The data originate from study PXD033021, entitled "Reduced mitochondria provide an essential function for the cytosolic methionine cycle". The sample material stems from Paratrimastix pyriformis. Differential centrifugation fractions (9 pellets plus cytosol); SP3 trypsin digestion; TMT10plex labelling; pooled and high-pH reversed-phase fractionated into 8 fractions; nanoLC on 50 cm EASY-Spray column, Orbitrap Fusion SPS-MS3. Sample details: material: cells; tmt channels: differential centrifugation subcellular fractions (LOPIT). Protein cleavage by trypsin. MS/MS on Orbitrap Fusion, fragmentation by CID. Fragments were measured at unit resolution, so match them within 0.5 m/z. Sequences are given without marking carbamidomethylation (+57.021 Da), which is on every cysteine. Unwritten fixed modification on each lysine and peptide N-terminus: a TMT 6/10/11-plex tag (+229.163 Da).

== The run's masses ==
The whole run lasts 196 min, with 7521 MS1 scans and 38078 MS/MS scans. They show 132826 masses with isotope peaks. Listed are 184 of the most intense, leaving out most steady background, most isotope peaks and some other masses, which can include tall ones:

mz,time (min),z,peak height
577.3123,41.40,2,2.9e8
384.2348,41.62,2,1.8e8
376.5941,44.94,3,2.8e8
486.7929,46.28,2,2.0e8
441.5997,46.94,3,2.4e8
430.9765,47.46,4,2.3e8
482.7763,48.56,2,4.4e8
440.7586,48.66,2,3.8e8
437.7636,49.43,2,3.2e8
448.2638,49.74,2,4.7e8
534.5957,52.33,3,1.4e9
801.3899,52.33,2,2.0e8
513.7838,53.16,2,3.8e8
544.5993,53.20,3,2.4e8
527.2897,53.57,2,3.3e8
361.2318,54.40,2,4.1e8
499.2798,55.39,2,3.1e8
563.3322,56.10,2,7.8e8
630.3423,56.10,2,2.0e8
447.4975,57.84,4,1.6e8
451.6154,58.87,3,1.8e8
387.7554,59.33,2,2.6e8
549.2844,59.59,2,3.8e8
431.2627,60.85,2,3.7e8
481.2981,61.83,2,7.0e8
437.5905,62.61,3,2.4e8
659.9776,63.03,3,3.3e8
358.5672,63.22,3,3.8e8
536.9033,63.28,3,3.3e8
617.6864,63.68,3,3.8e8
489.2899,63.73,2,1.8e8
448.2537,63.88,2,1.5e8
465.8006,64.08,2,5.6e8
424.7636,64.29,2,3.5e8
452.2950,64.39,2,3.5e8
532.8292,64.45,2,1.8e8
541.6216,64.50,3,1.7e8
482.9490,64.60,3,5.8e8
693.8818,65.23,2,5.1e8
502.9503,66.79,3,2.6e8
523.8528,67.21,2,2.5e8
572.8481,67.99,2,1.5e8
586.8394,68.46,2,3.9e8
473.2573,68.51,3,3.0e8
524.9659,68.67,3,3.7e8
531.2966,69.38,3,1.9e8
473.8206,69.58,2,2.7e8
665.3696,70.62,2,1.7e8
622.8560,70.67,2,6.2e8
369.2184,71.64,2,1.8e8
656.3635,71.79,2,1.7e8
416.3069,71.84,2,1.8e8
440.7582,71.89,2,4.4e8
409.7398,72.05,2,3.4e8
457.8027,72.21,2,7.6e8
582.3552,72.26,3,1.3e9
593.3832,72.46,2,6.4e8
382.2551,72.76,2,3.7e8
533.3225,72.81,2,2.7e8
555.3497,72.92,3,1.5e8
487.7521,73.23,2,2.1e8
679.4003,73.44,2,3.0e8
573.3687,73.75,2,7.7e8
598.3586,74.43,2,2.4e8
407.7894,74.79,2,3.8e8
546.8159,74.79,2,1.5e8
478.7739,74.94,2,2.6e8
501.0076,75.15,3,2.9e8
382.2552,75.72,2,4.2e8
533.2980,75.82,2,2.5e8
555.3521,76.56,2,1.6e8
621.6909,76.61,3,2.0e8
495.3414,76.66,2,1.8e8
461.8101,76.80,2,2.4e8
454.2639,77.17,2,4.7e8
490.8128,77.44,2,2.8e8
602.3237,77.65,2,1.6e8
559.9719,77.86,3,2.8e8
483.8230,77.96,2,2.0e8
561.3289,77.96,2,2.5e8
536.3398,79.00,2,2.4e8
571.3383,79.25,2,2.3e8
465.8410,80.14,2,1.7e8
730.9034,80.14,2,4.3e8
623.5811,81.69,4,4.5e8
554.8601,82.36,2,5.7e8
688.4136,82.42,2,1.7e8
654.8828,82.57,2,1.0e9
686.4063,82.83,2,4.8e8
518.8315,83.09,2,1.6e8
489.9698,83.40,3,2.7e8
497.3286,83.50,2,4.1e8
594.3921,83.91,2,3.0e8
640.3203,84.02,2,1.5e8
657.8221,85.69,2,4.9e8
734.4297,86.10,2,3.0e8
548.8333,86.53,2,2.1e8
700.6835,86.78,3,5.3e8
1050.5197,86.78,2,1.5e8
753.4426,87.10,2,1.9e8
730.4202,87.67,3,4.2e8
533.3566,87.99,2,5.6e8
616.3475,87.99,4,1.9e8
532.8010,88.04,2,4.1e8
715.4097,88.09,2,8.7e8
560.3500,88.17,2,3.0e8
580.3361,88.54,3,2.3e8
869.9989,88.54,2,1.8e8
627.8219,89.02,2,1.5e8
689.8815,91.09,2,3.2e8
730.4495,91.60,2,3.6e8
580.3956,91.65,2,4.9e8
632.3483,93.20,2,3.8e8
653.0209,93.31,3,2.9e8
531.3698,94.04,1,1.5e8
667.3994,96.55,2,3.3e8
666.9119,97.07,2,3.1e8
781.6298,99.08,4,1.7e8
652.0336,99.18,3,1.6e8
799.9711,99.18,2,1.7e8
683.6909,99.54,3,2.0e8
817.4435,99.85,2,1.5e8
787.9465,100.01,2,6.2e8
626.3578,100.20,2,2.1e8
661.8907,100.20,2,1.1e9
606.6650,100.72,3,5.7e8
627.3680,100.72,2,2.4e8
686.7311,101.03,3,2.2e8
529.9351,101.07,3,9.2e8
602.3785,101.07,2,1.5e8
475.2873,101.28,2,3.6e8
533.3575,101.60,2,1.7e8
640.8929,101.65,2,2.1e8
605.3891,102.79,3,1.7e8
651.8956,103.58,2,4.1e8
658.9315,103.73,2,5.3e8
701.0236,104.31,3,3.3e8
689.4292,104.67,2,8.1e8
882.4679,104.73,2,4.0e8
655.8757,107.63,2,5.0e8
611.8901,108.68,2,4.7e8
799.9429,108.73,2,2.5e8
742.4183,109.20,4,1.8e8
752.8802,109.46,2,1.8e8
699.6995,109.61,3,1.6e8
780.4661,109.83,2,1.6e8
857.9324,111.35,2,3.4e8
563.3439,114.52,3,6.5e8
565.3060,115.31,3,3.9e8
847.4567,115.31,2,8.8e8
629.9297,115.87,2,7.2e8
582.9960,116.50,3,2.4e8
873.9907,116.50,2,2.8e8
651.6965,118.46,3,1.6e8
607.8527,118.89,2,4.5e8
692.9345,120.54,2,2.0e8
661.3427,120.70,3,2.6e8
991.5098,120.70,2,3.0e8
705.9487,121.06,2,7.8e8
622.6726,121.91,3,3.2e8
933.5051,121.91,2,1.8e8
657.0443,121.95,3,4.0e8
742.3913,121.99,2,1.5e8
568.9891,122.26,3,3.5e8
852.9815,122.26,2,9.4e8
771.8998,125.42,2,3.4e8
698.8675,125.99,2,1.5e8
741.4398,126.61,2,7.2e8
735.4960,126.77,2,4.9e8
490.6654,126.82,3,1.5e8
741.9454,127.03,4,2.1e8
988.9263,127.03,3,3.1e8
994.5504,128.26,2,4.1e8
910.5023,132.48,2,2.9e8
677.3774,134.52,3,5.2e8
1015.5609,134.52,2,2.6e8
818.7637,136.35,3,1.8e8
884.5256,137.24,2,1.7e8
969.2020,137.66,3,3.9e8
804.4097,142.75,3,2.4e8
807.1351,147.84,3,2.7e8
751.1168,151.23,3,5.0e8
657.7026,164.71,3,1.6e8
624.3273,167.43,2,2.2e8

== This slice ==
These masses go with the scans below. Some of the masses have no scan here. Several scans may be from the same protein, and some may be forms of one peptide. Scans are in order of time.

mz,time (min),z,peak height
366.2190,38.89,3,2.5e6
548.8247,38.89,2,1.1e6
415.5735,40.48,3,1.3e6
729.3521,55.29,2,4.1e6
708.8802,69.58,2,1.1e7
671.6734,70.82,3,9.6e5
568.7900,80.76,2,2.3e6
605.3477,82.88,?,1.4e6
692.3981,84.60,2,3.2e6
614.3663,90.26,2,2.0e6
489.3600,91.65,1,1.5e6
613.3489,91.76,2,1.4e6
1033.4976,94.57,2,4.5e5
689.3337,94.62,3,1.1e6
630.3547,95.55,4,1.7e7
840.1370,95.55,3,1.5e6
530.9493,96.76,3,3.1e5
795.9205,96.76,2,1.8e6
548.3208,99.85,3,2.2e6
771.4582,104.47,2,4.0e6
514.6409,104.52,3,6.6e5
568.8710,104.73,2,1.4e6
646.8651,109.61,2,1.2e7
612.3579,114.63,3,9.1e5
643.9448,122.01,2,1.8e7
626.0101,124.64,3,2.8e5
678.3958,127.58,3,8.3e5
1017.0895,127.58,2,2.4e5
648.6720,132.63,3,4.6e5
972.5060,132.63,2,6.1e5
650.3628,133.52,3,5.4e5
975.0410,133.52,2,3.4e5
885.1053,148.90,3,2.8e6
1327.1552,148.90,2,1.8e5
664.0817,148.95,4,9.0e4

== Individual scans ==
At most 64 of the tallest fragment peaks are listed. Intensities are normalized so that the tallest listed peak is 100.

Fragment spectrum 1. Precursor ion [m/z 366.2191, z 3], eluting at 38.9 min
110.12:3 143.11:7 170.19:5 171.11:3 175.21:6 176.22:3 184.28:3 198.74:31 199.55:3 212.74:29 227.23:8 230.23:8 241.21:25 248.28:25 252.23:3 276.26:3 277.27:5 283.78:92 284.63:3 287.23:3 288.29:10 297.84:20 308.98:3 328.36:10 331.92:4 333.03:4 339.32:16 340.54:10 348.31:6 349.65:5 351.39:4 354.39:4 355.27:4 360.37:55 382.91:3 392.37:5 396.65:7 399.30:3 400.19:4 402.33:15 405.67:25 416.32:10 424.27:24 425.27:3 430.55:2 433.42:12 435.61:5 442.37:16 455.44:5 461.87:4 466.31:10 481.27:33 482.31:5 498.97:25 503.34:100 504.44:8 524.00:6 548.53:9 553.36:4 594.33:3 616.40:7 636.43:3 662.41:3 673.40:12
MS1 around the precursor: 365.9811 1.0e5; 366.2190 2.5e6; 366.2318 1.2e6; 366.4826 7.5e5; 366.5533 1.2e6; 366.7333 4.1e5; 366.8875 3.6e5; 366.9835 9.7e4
Candidates:
  GHGITNLR | secure
Source protein: P protein (PAPYR_8944, A0ABQ8U9I5)
Peaks accounted for:
  503.34 y4
  360.37 precursor-H2O^3
  481.27 b3
  212.74 b2^2
  241.21 b3^2
  405.67 y7^2 or b6^2
  424.27 b2
  297.84 b4^2
  339.32 b5-H2O^2
  402.33 y3
  673.40 y6
  288.29 y2
  328.36 y6-H2O^2
  504.44 y4 isotope
  616.40 y5
  175.21 y1
  348.31 b5^2
  482.31 b3 isotope
  461.87 b7^2
  594.33 b4
  425.27 b2 isotope
  287.23 b1
  252.23 y4^2
  110.12 immonium H

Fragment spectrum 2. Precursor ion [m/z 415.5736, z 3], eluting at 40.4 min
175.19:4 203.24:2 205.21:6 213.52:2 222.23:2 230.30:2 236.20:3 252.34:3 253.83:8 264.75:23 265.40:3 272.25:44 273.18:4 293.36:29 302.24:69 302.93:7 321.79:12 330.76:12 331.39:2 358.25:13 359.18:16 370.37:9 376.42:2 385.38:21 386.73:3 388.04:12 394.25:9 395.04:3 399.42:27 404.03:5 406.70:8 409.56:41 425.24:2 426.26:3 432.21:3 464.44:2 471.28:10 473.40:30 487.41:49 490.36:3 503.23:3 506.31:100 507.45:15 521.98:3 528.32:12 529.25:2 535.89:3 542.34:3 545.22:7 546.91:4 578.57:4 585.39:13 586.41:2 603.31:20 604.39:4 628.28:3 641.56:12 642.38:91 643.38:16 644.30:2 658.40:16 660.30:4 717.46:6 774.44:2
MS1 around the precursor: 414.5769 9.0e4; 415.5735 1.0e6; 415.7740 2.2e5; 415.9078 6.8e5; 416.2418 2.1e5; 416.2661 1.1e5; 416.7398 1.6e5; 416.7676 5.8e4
Candidates:
  QLGGGPPHPR | secure
Source protein: Uncharacterized protein (PAPYR_11288, A0ABQ8U444)
Peaks accounted for:
  506.31 y4
  642.38 b5
  302.24 y5^2
  487.41 b8^2
  272.25 y2
  409.56 precursor-H2O^3
  293.36 b4^2 or y5-H2O^2
  264.75 b3^2
  603.31 y5
  359.18 y7^2
  643.38 b5 isotope
  507.45 y4 isotope
  585.39 b4
  358.25 b1
  388.04 y8^2
  528.32 b3
  321.79 b5^2
  330.76 y6^2
  471.28 b2
  370.37 b6^2
  717.46 y7
  175.19 y1
  660.30 y6
  604.39 y5 isotope
  535.89 b9^2
  774.44 y8
  586.41 b4 isotope
  529.25 b3 isotope

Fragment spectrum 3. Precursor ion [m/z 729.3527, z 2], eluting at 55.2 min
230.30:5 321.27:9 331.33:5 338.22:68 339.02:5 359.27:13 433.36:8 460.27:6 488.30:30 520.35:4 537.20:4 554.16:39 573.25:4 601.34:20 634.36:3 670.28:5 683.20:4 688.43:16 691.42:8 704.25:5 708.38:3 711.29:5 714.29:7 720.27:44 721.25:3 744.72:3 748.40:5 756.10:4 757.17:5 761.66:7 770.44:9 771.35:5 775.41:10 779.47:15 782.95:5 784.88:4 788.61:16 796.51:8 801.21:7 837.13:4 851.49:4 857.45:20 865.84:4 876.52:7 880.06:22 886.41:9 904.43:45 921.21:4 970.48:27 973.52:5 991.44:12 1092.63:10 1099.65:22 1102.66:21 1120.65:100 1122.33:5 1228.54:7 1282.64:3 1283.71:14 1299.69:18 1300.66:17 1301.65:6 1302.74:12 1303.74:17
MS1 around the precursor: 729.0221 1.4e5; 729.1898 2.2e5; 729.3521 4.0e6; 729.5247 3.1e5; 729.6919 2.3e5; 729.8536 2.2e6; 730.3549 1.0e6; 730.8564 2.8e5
Candidates:
  EEISSESEYR | secure
Source protein: P protein (PAPYR_8944, A0ABQ8U9I5)
Peaks accounted for:
  1120.65 b8
  338.22 y2
  904.43 b6
  720.27 precursor-H2O^2
  554.16 y4
  488.30 b2
  970.48 y8
  1099.65 y9
  1102.66 b8-H2O
  601.34 b3
  857.45 y7
  688.43 b4
  1283.71 b9
  359.27 b1
  991.44 b7
  775.41 b5
  321.27 y2-NH3
  886.41 b6-H2O
  770.44 y6
  876.52 a6
  460.27 a2
  331.33 a1
  771.35 y6 isotope
  973.52 b7-H2O
  537.20 y4-NH3

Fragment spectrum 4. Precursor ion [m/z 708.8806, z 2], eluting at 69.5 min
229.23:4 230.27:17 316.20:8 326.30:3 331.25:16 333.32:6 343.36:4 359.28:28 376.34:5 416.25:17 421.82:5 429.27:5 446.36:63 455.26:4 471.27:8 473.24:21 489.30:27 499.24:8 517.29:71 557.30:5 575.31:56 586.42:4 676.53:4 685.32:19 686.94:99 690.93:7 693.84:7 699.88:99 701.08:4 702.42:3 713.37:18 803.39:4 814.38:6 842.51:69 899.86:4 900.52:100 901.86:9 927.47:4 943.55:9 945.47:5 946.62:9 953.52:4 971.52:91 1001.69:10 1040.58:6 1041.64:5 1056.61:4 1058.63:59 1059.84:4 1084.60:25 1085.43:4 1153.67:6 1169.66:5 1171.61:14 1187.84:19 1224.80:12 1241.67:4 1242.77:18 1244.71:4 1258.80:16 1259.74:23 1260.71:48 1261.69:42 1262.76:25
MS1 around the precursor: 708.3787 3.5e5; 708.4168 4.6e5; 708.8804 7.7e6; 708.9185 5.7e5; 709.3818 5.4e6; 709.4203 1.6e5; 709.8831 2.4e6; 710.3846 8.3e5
Candidates:
  EGTPVEEISAR | secure
Source protein: EIF5-mimic protein (PAPYR_8504, A0ABQ8UFZ7)
Peaks accounted for:
  900.52 y8
  699.88 precursor-H2O^2
  971.52 b7
  517.29 b3
  842.51 b6
  446.36 y4
  1058.63 y10
  575.31 y5
  359.28 b1
  489.30 a3
  1084.60 b8
  1242.77 b10
  713.37 b5
  416.25 b2
  331.25 a1
  1171.61 b9
  1224.80 b10-H2O
  1001.69 y9
  943.55 a7
  499.24 b3-H2O
  316.20 y3-NH3
  1153.67 b9-H2O
  333.32 y3
  1040.58 y10-H2O
  557.30 y5-H2O
  429.27 y4-NH3
  953.52 b7-H2O
  1056.61 a8
  229.23 y2-NH3
  803.39 y7
  586.42 a4
  1085.43 b8 isotope

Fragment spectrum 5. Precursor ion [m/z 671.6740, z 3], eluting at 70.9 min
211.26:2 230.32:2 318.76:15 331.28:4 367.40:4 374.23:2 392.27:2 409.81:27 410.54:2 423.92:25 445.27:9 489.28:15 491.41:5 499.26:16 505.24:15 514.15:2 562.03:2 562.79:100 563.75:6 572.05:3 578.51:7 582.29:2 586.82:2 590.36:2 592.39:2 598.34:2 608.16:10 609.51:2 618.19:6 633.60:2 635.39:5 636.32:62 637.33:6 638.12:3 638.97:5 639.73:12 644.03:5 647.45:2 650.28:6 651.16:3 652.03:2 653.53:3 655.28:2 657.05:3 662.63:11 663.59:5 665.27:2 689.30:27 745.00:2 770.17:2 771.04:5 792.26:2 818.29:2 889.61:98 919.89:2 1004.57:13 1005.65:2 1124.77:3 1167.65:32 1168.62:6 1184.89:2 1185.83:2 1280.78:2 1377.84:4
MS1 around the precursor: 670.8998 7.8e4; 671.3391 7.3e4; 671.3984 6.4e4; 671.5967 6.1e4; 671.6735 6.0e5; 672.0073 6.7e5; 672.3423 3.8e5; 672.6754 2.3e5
Candidates:
  TPAHPIYDPETNCIR | secure
Source protein: RRM domain-containing protein (PAPYR_1547, A0ABQ8UUV6)
Peaks accounted for:
  562.79 b8^2
  889.61 y7
  636.32 b4
  1167.65 y9
  689.30 y11^2
  423.92 b6^2
  499.26 b3
  318.76 b4^2
  505.24 b7^2
  1004.57 y8
  445.27 y7^2
  1168.62 y9 isotope
  637.33 b4 isotope
  331.28 b1
  367.40 b5^2
  1377.84 y11
  1124.77 b8
  1280.78 y10
  1005.65 y8 isotope

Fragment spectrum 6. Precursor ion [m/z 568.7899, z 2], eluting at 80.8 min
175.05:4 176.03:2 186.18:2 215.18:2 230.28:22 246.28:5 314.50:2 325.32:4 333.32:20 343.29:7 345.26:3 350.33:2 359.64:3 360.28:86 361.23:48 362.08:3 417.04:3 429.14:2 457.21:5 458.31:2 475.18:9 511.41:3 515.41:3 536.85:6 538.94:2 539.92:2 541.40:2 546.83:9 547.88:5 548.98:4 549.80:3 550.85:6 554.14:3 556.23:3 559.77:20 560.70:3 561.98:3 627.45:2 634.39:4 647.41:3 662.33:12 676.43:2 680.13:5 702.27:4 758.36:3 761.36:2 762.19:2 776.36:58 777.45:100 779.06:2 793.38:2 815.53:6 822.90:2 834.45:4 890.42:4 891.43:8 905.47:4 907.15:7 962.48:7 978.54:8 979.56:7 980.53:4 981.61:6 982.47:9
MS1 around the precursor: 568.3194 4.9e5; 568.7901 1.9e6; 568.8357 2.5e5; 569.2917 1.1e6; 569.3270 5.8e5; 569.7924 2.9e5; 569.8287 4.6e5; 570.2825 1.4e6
Candidates:
  MPGFN(+0.98)GAGR | secure
Source protein: EGF domain-specific O-linked N-acetylglucosamine transferase (PAPYR_4197, A0ABQ8UQH9)
Peaks accounted for:
  777.45 b5
  360.28 y4
  776.36 y8
  559.77 precursor-H2O^2
  333.32 a1
  662.33 b4
  475.18 y5
  962.48 b8
  343.29 y4-NH3
  457.21 y5-H2O
  634.39 a4
  834.45 b6
  905.47 b7
  175.05 y1
  758.36 y8-H2O
  515.41 b3
  215.18 y2-NH3

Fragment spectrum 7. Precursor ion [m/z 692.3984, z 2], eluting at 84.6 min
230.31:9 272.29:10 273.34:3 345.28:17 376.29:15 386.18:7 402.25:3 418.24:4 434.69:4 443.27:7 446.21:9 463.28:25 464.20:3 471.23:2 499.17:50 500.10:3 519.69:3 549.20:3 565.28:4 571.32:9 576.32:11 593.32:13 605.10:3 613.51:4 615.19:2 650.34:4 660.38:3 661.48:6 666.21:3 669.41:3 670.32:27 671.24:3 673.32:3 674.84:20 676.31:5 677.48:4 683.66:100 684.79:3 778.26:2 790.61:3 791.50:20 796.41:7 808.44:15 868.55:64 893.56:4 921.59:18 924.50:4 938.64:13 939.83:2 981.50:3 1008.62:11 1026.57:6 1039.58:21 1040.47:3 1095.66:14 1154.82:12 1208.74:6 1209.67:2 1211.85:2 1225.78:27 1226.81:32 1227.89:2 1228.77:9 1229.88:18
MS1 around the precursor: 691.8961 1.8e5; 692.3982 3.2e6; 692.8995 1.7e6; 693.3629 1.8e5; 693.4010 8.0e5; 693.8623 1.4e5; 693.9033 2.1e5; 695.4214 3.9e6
Candidates:
  DTFTNLSK | secure
Source protein: Ras-related protein RABC1 (PAPYR_8678, A0ABQ8UFP7)
Peaks accounted for:
  683.66 precursor-H2O^2
  463.28 y2
  1039.58 y7
  791.50 y5
  921.59 b6
  345.28 b1
  808.44 b5
  376.29 y1
  938.64 y6
  593.32 b3
  576.32 y3
  1008.62 b7
  446.21 b2
  676.31 b4-H2O
  565.28 a3
  418.24 a2
  893.56 a6
  1040.47 y7 isotope
  464.20 y2 isotope
  939.83 y6 isotope

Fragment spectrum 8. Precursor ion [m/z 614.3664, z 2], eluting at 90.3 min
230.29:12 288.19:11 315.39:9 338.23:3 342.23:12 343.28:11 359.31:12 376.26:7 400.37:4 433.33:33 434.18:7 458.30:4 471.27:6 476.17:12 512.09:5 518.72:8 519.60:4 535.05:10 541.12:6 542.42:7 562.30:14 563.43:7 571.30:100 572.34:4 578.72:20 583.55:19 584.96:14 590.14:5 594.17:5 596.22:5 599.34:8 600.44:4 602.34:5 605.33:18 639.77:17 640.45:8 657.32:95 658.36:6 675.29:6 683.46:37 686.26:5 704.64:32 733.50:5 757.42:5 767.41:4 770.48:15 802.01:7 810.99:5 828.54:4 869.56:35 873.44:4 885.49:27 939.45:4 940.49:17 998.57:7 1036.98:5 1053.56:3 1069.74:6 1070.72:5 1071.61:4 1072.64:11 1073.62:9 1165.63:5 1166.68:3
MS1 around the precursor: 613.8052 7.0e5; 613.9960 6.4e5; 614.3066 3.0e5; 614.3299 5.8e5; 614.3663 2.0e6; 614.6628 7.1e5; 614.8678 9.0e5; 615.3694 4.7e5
Candidates:
  IGAADLVPSR | secure
Source protein: Uncharacterized protein (PAPYR_11288, A0ABQ8U444)
Peaks accounted for:
  571.30 y5
  657.32 b5
  869.56 b7
  885.49 y9
  605.33 precursor-H2O^2
  770.48 b6
  342.23 y3-NH3
  359.31 y3
  343.28 b1
  315.39 a1
  542.42 b4
  658.36 b5 isotope
  471.27 b3
  757.42 y7
  828.54 y8
  572.34 y5 isotope
  458.30 y4
  400.37 b2
  1053.56 b9

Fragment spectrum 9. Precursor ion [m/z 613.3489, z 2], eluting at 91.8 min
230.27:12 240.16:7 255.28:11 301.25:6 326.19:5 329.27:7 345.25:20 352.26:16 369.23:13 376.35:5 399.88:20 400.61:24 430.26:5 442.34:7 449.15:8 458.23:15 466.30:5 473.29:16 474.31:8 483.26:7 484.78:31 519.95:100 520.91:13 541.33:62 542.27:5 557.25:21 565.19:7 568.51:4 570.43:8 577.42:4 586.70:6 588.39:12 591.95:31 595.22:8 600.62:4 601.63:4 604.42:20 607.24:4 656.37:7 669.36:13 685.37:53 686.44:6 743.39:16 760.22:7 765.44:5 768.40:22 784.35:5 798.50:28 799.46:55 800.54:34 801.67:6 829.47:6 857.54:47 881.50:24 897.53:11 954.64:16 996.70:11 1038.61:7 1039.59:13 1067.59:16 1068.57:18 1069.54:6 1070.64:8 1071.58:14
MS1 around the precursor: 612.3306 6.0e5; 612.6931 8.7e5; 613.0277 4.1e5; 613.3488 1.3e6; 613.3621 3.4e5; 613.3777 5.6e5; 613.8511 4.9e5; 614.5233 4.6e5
Candidates:
  DIVWNPPR | secure
Source protein: P protein (PAPYR_8944, A0ABQ8U9I5)
Peaks accounted for:
  857.54 b5
  881.50 y7
  768.40 y6
  557.25 b3
  604.42 precursor-H2O^2
  345.25 b1
  954.64 b6
  352.26 y3-NH3
  743.39 b4
  458.23 b2
  669.36 y5
  369.23 y3
  483.26 y4
  829.47 a5
  430.26 a2
  466.30 y4-NH3

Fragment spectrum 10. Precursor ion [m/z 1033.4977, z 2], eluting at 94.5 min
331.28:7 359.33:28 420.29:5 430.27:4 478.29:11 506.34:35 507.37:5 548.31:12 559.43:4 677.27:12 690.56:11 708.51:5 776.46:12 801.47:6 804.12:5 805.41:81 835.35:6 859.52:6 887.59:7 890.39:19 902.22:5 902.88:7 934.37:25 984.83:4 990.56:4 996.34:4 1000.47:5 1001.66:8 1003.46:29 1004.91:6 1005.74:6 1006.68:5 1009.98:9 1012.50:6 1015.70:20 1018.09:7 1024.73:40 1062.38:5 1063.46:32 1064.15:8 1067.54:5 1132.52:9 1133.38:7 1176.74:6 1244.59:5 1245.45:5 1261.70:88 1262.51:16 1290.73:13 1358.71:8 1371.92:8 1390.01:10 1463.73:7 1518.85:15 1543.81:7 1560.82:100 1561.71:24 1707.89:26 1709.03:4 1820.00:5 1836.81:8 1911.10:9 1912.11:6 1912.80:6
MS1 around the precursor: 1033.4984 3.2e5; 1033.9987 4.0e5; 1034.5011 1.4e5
Candidates:
  EFPSDEELNVEQASSR | secure
Source protein: DnaJ subfamily C member 2 (PAPYR_7162, A0ABQ8UIU4)
Peaks accounted for:
  1560.82 y14
  1261.70 y11
  805.41 b5
  1024.73 precursor-H2O^2
  506.34 b2
  1063.46 b7
  1003.46 y9
  359.33 b1
  1707.89 y15
  934.37 b6
  1561.71 y14 isotope
  890.39 y8
  1262.51 y11 isotope
  1518.85 b11
  1290.73 b9
  677.27 y6
  776.46 y7
  548.31 y5
  690.56 b4
  478.29 a2
  1390.01 b10
  1132.52 y10
  1358.71 y12-H2O
  1371.92 b10-H2O
  1463.73 y13
  1133.38 y10 isotope
  1543.81 y14-NH3
  1176.74 b8
  1244.59 y11-NH3
  420.29 y4
  1245.45 y11-NH3 isotope
  507.37 b2 isotope
  1709.03 y15 isotope

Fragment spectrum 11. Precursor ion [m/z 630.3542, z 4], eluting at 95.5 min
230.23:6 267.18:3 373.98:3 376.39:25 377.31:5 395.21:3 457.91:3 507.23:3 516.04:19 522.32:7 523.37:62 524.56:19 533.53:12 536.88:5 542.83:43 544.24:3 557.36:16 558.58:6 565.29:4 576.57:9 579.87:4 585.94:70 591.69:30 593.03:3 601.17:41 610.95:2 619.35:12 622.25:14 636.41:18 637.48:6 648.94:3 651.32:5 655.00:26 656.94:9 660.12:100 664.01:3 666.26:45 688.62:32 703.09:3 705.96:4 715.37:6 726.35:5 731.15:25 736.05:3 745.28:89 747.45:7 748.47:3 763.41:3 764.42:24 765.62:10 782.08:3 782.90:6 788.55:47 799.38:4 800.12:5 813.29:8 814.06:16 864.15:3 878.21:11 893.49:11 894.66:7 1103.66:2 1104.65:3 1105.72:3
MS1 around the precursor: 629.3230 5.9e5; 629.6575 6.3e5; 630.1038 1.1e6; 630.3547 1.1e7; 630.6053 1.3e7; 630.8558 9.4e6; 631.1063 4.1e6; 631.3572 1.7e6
Candidates:
  LVDKECDGIHEQLFK | secure
Source protein: Actin-related protein 2 (PAPYR_10373, A0ABQ8U604)
Peaks accounted for:
  660.12 b7^2
  745.28 b9^2
  585.94 b11^3
  523.37 y2
  666.26 b13^3
  542.83 b10^3
  601.17 y8^2
  688.62 b8^2
  655.00 y12^3
  376.39 y1
  764.42 y4
  516.04 y6^2
  524.56 y2 isotope
  636.41 y3
  557.36 b3
  619.35 y3-NH3
  878.21 b11^2
  893.49 y5
  765.62 y4 isotope
  813.29 b10^2
  747.45 y4-NH3
  522.32 b5^2
  894.66 y5 isotope
  637.48 y3 isotope
  377.31 y1 isotope
  748.47 y4-NH3 isotope
  457.91 b4^2

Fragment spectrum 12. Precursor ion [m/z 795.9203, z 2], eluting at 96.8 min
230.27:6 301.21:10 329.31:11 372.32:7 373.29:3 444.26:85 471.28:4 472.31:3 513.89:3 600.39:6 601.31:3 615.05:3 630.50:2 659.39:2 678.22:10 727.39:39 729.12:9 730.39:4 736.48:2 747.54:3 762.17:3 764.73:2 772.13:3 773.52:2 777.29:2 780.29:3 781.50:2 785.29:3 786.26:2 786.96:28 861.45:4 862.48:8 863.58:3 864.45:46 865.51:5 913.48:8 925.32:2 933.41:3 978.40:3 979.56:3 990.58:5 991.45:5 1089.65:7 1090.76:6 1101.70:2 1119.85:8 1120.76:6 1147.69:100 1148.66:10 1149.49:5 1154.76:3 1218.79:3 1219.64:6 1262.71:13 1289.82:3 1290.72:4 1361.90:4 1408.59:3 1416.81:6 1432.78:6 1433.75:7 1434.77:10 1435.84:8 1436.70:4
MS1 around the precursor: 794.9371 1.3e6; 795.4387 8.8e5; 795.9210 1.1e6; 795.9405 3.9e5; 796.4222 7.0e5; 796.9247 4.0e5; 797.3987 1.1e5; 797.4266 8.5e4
Candidates:
  VDPADGEIAGYVR | secure
Source protein: Carboxypeptidase (PAPYR_2664, A0ABQ8UVR2)
Peaks accounted for:
  1147.69 y11
  444.26 b2
  864.45 y8
  727.39 b5
  786.96 precursor-H2O^2
  1262.71 y12
  329.31 b1
  301.21 a1
  1148.66 y11 isotope
  913.48 b7
  1416.81 b12
  865.51 y8 isotope
  1154.76 b10

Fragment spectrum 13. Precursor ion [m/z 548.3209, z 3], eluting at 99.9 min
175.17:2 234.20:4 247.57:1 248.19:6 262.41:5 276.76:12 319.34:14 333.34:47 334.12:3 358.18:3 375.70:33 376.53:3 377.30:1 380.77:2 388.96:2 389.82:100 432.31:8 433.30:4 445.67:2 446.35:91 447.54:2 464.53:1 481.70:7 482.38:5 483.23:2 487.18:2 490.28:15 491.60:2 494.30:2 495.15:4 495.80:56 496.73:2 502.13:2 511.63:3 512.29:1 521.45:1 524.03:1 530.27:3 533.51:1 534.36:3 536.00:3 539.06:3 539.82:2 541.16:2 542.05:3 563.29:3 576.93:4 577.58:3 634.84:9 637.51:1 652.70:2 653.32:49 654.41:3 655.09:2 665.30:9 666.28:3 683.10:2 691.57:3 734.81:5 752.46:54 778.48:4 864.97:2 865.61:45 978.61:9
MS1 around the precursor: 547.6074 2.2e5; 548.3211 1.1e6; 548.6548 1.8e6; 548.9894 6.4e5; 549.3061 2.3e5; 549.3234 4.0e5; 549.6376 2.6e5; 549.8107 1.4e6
Candidates:
  GAHGLILVYDISR | secure
Source protein: Ras-related protein RABC1 (PAPYR_8678, A0ABQ8UFP7)
Peaks accounted for:
  389.82 b6^2
  446.35 b7^2
  495.80 b8^2
  752.46 y6
  653.32 y5
  333.34 b5^2
  865.61 y7
  490.28 y4
  276.76 b4^2
  665.30 b5
  634.84 b10^2 or y11-NH3^2
  978.61 y8
  248.19 b3^2
  778.48 b6
  654.41 y5 isotope
  534.36 b4-H2O
  577.58 b9^2
  691.57 b11^2
  666.28 b5 isotope

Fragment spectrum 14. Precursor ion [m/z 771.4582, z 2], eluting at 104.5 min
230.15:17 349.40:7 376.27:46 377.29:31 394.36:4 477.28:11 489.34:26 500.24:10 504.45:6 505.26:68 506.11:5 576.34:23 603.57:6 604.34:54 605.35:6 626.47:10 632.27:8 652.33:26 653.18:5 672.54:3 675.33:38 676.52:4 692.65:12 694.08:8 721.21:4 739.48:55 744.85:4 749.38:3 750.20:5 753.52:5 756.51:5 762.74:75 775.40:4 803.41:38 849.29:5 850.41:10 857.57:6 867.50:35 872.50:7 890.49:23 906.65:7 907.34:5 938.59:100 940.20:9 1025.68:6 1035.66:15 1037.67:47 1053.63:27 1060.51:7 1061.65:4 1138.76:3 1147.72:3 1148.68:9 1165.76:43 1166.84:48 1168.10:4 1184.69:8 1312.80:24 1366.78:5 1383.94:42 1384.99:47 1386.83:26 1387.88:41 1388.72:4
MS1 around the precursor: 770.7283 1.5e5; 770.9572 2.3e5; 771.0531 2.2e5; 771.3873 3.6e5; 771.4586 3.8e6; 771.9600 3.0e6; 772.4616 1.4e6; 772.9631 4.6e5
Candidates:
  FQVAQSYLK | secure
Source protein: DnaJ subfamily C member 2 (PAPYR_7162, A0ABQ8UIU4)
Peaks accounted for:
  938.59 y6
  762.74 precursor-H2O^2
  505.26 b2
  739.48 y4
  604.34 b3
  1037.67 y7
  376.27 y1
  1165.76 y8
  803.41 b5
  675.33 b4
  867.50 y5
  1053.63 b7
  652.33 y3
  489.34 y2
  576.34 a3
  890.49 b6
  1035.66 b7-H2O
  477.28 a2
  850.41 y5-NH3
  1148.68 y8-NH3 or b8-H2O
  872.50 b6-H2O
  605.35 b3 isotope
  506.11 b2 isotope
  653.18 y3 isotope
  676.52 b4 isotope
  775.40 a5
  1147.72 y8-H2O

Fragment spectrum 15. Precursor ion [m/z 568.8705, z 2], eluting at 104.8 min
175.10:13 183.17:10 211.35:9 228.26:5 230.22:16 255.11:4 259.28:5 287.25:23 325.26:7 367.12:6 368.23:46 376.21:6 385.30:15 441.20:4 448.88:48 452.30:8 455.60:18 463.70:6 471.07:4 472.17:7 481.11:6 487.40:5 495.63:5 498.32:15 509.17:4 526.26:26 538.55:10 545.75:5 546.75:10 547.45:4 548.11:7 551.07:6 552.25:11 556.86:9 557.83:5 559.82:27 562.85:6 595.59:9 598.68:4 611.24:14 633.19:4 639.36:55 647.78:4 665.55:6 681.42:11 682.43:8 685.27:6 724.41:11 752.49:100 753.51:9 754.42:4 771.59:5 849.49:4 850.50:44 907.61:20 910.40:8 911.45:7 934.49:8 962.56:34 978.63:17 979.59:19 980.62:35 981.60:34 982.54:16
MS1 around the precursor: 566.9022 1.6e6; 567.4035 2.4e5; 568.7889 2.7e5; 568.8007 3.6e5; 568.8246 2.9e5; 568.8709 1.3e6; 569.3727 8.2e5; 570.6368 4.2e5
Candidates:
  GPAALLPLR | secure
Source protein: RRM domain-containing protein (PAPYR_1547, A0ABQ8UUV6)
Peaks accounted for:
  752.49 b6
  639.36 b5
  368.23 y3-NH3
  850.50 y8
  962.56 b8
  559.82 precursor-H2O^2
  526.26 b4
  287.25 b1
  385.30 y3
  498.32 y4
  175.10 y1
  753.51 y7
  259.28 a1
  849.49 b7
  754.42 y7 isotope

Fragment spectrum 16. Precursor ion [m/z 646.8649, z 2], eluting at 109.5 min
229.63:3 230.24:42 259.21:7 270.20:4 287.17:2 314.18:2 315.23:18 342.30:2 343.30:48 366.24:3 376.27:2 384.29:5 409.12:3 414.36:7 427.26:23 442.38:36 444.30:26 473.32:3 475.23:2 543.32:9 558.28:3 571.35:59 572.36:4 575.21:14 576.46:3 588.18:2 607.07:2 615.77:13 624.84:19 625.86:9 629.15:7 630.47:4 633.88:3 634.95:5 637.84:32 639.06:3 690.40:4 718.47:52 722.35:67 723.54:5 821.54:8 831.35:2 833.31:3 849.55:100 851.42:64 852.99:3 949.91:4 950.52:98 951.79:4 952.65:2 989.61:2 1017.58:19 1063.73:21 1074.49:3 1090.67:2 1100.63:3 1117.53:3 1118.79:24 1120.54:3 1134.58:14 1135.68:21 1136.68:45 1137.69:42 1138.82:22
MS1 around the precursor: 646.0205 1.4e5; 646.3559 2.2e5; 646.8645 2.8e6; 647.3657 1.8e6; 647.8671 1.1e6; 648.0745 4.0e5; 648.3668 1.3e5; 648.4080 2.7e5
Candidates:
  LVEFMPATR | secure
Source protein: EIF5-mimic protein (PAPYR_8504, A0ABQ8UFZ7)
Peaks accounted for:
  849.55 b5
  950.52 y8
  722.35 y6
  851.42 y7
  571.35 b3
  718.47 b4
  343.30 b1
  442.38 b2
  637.84 precursor-H2O^2
  444.30 y4
  1118.79 b8
  427.26 y4-NH3
  1017.58 b7
  315.23 a1
  575.21 y5
  543.32 a3
  821.54 a5
  414.36 a2
  259.21 y2-NH3
  723.54 y6 isotope
  572.36 b3 isotope
  558.28 y5-NH3
  1100.63 b8-H2O
  989.61 a7
  1090.67 a8

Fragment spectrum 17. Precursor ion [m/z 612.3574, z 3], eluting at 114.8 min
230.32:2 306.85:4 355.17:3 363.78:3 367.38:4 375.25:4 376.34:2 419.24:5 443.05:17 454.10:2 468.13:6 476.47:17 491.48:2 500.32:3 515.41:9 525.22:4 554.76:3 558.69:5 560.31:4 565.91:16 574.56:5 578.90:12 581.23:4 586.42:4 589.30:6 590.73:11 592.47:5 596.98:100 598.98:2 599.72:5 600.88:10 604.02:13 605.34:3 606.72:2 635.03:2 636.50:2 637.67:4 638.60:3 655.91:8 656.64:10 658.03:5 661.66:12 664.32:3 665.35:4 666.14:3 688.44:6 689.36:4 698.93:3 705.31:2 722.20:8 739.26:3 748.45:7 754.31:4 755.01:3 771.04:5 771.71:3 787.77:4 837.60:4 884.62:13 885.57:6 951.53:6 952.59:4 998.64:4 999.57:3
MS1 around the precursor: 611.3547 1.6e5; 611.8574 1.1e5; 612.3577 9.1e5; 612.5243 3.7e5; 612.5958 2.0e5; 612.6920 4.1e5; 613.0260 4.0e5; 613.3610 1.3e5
Candidates:
  EVGPPQNPVVTIISR | secure
Source protein: EGF domain-specific O-linked N-acetylglucosamine transferase (PAPYR_4197, A0ABQ8UQH9)
Peaks accounted for:
  476.47 b7^2
  443.05 y8^2
  884.62 y8
  515.41 b3
  722.20 b12-H2O^2
  688.44 y6
  589.30 y5
  951.53 b7
  885.57 y8 isotope
  837.60 b6
  998.64 y9
  952.59 b7 isotope
  375.25 y3
  999.57 y9 isotope

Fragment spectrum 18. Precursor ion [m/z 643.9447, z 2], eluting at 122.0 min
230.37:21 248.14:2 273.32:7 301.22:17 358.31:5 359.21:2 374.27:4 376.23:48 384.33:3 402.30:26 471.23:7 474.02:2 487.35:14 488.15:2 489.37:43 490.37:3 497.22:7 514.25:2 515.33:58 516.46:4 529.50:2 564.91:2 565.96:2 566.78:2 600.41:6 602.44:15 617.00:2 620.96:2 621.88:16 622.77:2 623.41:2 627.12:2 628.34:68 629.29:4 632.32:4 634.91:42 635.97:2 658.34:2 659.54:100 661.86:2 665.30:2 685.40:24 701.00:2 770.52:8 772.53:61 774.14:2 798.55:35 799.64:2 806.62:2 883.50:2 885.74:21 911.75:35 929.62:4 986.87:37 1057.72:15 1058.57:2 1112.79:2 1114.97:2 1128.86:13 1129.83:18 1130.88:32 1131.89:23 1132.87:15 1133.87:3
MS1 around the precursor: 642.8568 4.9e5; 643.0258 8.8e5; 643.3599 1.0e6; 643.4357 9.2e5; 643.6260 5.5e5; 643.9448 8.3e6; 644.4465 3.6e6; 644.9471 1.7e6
Candidates:
  ATLIGLIK | secure
Source protein: EIF5-mimic protein (PAPYR_8504, A0ABQ8UFZ7)
Peaks accounted for:
  659.54 y4
  628.34 b4
  772.53 y5
  515.33 b3
  376.23 y1
  489.37 y2
  634.91 precursor-H2O^2
  986.87 y7
  798.55 b6
  911.75 b7
  402.30 b2
  685.40 b5
  885.74 y6
  301.22 b1
  602.44 y3
  487.35 a3
  770.52 a6
  497.22 b3-H2O
  273.32 a1
  600.41 a4
  358.31 y1-H2O
  629.29 b4 isotope
  374.27 a2
  516.46 b3 isotope
  384.33 b2-H2O
  490.37 y2 isotope
  799.64 b6 isotope

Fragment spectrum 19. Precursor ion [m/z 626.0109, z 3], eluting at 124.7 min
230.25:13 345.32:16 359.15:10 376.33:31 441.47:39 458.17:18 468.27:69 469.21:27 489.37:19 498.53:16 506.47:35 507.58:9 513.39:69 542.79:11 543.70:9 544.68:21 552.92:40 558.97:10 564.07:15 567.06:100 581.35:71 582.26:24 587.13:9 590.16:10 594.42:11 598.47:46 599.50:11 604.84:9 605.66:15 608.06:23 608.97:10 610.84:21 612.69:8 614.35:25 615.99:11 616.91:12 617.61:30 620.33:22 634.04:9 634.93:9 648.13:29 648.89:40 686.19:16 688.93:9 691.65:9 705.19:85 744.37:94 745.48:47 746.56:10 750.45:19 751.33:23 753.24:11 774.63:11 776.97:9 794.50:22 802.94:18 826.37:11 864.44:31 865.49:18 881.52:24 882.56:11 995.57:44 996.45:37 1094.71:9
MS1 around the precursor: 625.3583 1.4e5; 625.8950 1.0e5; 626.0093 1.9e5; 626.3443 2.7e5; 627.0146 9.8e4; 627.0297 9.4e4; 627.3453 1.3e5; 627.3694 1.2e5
Candidates:
  YLPFNMHYLPVPR | secure
Source protein: Uncharacterized protein (PAPYR_6590, A0ABQ8UEW2)
Peaks accounted for:
  567.06 b7^2
  744.37 y6
  705.19 b9^2
  581.35 y5
  468.27 y4
  745.48 y6 isotope
  995.57 b6
  441.47 y7^2
  506.47 y8^2 or b2
  864.44 b5
  376.33 y9^3
  469.21 y4 isotope
  881.52 y7
  582.26 y5 isotope
  620.33 precursor-H2O^3
  489.37 b6-H2O^2
  750.45 b4
  802.94 b11^2
  865.49 b5 isotope
  564.07 y9^2
  882.56 y7 isotope

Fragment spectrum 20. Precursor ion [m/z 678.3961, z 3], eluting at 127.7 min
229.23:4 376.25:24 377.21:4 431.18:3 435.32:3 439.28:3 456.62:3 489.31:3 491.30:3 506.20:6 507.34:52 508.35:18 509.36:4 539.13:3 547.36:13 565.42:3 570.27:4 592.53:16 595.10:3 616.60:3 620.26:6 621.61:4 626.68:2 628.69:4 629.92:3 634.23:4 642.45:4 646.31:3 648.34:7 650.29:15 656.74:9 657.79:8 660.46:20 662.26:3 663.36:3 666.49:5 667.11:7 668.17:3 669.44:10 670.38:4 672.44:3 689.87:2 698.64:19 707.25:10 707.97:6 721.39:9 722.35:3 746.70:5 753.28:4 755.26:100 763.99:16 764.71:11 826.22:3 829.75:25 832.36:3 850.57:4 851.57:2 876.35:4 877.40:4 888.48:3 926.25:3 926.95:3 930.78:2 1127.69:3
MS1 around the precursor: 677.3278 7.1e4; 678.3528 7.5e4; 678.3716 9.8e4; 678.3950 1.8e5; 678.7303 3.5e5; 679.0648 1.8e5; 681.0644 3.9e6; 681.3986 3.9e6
Candidates:
  QVIVAESNLETLMK | secure
Source protein: EIF5-mimic protein (PAPYR_8504, A0ABQ8UFZ7)
Peaks accounted for:
  755.26 b12-H2O^2
  507.34 y2
  829.75 b13^2 or y13-H2O^2
  376.25 y1
  698.64 b11-H2O^2
  508.35 y2 isotope
  592.53 b9^2
  763.99 b12^2
  669.44 b4
  707.25 b11^2
  656.74 b10^2
  721.39 y4
  377.21 y1 isotope
  850.57 y5
  670.38 b4 isotope
  570.27 b3
  489.31 y2-H2O
  722.35 y4 isotope
  439.28 b2-H2O

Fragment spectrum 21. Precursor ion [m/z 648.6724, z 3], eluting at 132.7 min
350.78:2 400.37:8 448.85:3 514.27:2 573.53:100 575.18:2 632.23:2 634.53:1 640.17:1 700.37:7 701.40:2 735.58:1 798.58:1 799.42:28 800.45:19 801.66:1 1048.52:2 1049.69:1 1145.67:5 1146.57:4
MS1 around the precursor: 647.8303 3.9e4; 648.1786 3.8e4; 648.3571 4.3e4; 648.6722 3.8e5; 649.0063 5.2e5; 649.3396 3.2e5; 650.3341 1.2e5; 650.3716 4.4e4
Candidates:
  AGGVWVPPGFDPCSLR | probable
Source protein: Uncharacterized protein (PAPYR_6590, A0ABQ8UEW2)
Peaks accounted for:
  573.53 y10^2
  799.42 b6
  800.45 b6 isotope
  400.37 b6^2
  700.37 b5
  1145.67 y10
  1146.57 y10 isotope
  448.85 b7^2
  1048.52 y9
  632.23 y5
  350.78 b5^2
  514.27 b4
  701.40 b5 isotope
  1049.69 y9 isotope

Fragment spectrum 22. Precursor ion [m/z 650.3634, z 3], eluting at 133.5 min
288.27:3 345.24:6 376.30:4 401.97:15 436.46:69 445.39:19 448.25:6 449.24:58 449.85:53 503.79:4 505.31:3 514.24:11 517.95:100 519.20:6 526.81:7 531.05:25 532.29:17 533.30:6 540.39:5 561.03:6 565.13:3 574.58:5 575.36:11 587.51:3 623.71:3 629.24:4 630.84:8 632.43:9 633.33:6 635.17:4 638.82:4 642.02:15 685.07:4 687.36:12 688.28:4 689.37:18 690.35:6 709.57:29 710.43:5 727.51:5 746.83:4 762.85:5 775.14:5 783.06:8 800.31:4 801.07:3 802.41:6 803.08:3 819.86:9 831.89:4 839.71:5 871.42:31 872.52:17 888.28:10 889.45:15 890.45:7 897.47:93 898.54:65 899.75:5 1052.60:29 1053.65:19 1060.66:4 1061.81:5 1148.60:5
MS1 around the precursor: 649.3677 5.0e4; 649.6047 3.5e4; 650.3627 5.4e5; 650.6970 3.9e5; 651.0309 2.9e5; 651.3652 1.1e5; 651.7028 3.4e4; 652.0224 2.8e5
Candidates:
  SMLQISYPIDNGIIR | secure
Source protein: Actin-related protein 2 (PAPYR_10373, A0ABQ8U604)
Peaks accounted for:
  517.95 b7-H2O^2
  897.47 y8
  898.54 y8 isotope
  449.24 y8^2
  871.42 b6-H2O
  1052.60 b7
  531.05 y9^2
  445.39 b6^2
  1053.65 b7 isotope
  689.37 b4
  872.52 b6-H2O isotope
  401.97 b5^2
  889.45 b6
  687.36 y6
  575.36 b8^2
  888.28 b14^2
  630.84 y11^2
  526.81 b7^2
  890.45 b6 isotope
  690.35 b4 isotope
  448.25 b2
  802.41 b5
  1060.66 y9
  688.28 y6 isotope
  288.27 y2

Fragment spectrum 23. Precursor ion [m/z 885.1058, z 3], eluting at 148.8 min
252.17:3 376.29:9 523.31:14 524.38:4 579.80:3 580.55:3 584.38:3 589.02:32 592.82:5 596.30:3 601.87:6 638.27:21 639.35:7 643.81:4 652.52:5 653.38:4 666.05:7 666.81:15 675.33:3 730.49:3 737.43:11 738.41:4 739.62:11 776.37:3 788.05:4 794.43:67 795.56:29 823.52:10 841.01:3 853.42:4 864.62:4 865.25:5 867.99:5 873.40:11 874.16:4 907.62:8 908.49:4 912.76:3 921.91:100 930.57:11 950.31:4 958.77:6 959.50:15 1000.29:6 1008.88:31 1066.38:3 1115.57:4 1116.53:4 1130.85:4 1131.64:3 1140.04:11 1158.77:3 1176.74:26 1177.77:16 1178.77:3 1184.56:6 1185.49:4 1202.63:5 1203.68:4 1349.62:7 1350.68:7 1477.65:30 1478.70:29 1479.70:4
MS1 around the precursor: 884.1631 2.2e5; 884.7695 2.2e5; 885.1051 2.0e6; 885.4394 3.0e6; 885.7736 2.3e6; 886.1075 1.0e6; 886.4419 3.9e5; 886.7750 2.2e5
Candidates:
  FCDNSFDSFQPATIGVDFK | secure
Source protein: Ras-related protein RABC1 (PAPYR_8678, A0ABQ8UFP7)
Peaks accounted for:
  921.91 b14-H2O^2
  794.43 y5
  589.02 y9^2
  1008.88 b16^2
  1477.65 b10
  1478.70 b10 isotope
  795.56 y5 isotope
  1176.74 y9
  638.27 y3
  1177.77 y9 isotope
  523.31 y2
  737.43 y4
  930.57 b14^2
  739.62 b10^2
  823.52 b12^2
  376.29 y1
  907.62 y6
  639.35 y3 isotope
  1349.62 b9
  1350.68 b9 isotope
  1184.56 b8-H2O
  1202.63 b8
  853.42 b5
  1203.68 b8 isotope
  1115.57 b7
  524.38 y2 isotope
  788.05 b11^2
  908.49 y6 isotope
  1116.53 b7 isotope
  730.49 b10-H2O^2
  675.33 b9^2

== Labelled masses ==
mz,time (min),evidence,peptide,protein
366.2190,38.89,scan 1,GHGITNLR,P protein (A0ABQ8U9I5)
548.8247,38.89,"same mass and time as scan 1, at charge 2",GHGITNLR,P protein (A0ABQ8U9I5)
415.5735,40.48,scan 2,QLGGGPPHPR,Uncharacterized protein (A0ABQ8U444)
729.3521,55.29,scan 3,EEISSESEYR,P protein (A0ABQ8U9I5)
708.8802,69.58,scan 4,EGTPVEEISAR,EIF5-mimic protein (A0ABQ8UFZ7)
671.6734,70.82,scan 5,TPAHPIYDPETNCIR,RRM domain-containing protein (A0ABQ8UUV6)
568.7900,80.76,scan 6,MPGFN(+0.98)GAGR,EGF domain-specific O-linked N-acetylglucosamine transferase (A0ABQ8UQH9)
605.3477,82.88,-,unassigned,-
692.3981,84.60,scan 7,DTFTNLSK,Ras-related protein RABC1 (A0ABQ8UFP7)
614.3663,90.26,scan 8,IGAADLVPSR,Uncharacterized protein (A0ABQ8U444)
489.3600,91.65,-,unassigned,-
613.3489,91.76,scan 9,DIVWNPPR,P protein (A0ABQ8U9I5)
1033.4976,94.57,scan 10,EFPSDEELNVEQASSR,DnaJ subfamily C member 2 (A0ABQ8UIU4)
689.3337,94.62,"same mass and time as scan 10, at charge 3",EFPSDEELNVEQASSR,DnaJ subfamily C member 2 (A0ABQ8UIU4)
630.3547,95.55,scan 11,LVDKECDGIHEQLFK,Actin-related protein 2 (A0ABQ8U604)
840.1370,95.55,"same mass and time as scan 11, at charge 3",LVDKECDGIHEQLFK,Actin-related protein 2 (A0ABQ8U604)
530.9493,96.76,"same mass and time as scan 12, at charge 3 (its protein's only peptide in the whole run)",VDPADGEIAGYVR,Carboxypeptidase (A0ABQ8UVR2) (rests on one peptide)
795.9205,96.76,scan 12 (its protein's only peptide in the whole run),VDPADGEIAGYVR,Carboxypeptidase (A0ABQ8UVR2) (rests on one peptide)
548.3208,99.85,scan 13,GAHGLILVYDISR,Ras-related protein RABC1 (A0ABQ8UFP7)
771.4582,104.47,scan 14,FQVAQSYLK,DnaJ subfamily C member 2 (A0ABQ8UIU4)
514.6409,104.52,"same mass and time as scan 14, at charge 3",FQVAQSYLK,DnaJ subfamily C member 2 (A0ABQ8UIU4)
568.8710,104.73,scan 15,GPAALLPLR,RRM domain-containing protein (A0ABQ8UUV6)
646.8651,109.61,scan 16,LVEFMPATR,EIF5-mimic protein (A0ABQ8UFZ7)
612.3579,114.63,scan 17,EVGPPQNPVVTIISR,EGF domain-specific O-linked N-acetylglucosamine transferase (A0ABQ8UQH9)
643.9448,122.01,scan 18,ATLIGLIK,EIF5-mimic protein (A0ABQ8UFZ7)
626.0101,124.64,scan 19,YLPFNMHYLPVPR,Uncharacterized protein (A0ABQ8UEW2)
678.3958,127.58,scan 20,QVIVAESNLETLMK,EIF5-mimic protein (A0ABQ8UFZ7)
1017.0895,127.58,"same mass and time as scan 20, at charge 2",QVIVAESNLETLMK,EIF5-mimic protein (A0ABQ8UFZ7)
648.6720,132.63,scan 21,AGGVWVPPGFDPCSLR,Uncharacterized protein (A0ABQ8UEW2)
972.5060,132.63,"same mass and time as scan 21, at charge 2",AGGVWVPPGFDPCSLR,Uncharacterized protein (A0ABQ8UEW2)
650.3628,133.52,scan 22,SMLQISYPIDNGIIR,Actin-related protein 2 (A0ABQ8U604)
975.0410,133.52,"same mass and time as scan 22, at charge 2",SMLQISYPIDNGIIR,Actin-related protein 2 (A0ABQ8U604)
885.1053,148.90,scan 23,FCDNSFDSFQPATIGVDFK,Ras-related protein RABC1 (A0ABQ8UFP7)
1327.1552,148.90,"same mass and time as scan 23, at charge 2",FCDNSFDSFQPATIGVDFK,Ras-related protein RABC1 (A0ABQ8UFP7)
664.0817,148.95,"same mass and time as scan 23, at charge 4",FCDNSFDSFQPATIGVDFK,Ras-related protein RABC1 (A0ABQ8UFP7)

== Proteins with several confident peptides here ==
- Scans 1, 3 and 9: 3 peptides of P protein (PAPYR_8944, A0ABQ8U9I5). These scans cover residues 20-29, 258-265 and 455-462 of its 679 residues.
- Scans 2 and 8: 2 peptides of Uncharacterized protein (PAPYR_11288, A0ABQ8U444). These scans cover residues 178-187 and 317-326 of its 371 residues.
- Scans 4, 16, 18 and 20: 4 peptides of EIF5-mimic protein (PAPYR_8504, A0ABQ8UFZ7). These scans cover residues 199-212, 223-231 and 267-285 of its 485 residues.
- Scans 5 and 15: 2 peptides of RRM domain-containing protein (PAPYR_1547, A0ABQ8UUV6). These scans cover residues 428-436 and 449-463 of its 736 residues.
- Scans 6 and 17: 2 peptides of EGF domain-specific O-linked N-acetylglucosamine transferase (PAPYR_4197, A0ABQ8UQH9). These scans cover residues 363-371 and 427-441 of its 601 residues.
- Scans 7, 13 and 23: 3 peptides of Ras-related protein RABC1 (PAPYR_8678, A0ABQ8UFP7). These scans cover residues 442-460, 494-506 and 508-515 of its 629 residues.
- Scans 10 and 14: 2 peptides of DnaJ subfamily C member 2 (PAPYR_7162, A0ABQ8UIU4). These scans cover residues 9-17 and 613-628 of its 1146 residues.
- Scans 11 and 22: 2 peptides of Actin-related protein 2 (PAPYR_10373, A0ABQ8U604). These scans cover residues 80-94 and 282-296 of its 399 residues.
- Scans 19 and 21: 2 peptides of Uncharacterized protein (PAPYR_6590, A0ABQ8UEW2). These scans cover residues 253-268 and 501-513 of its 552 residues.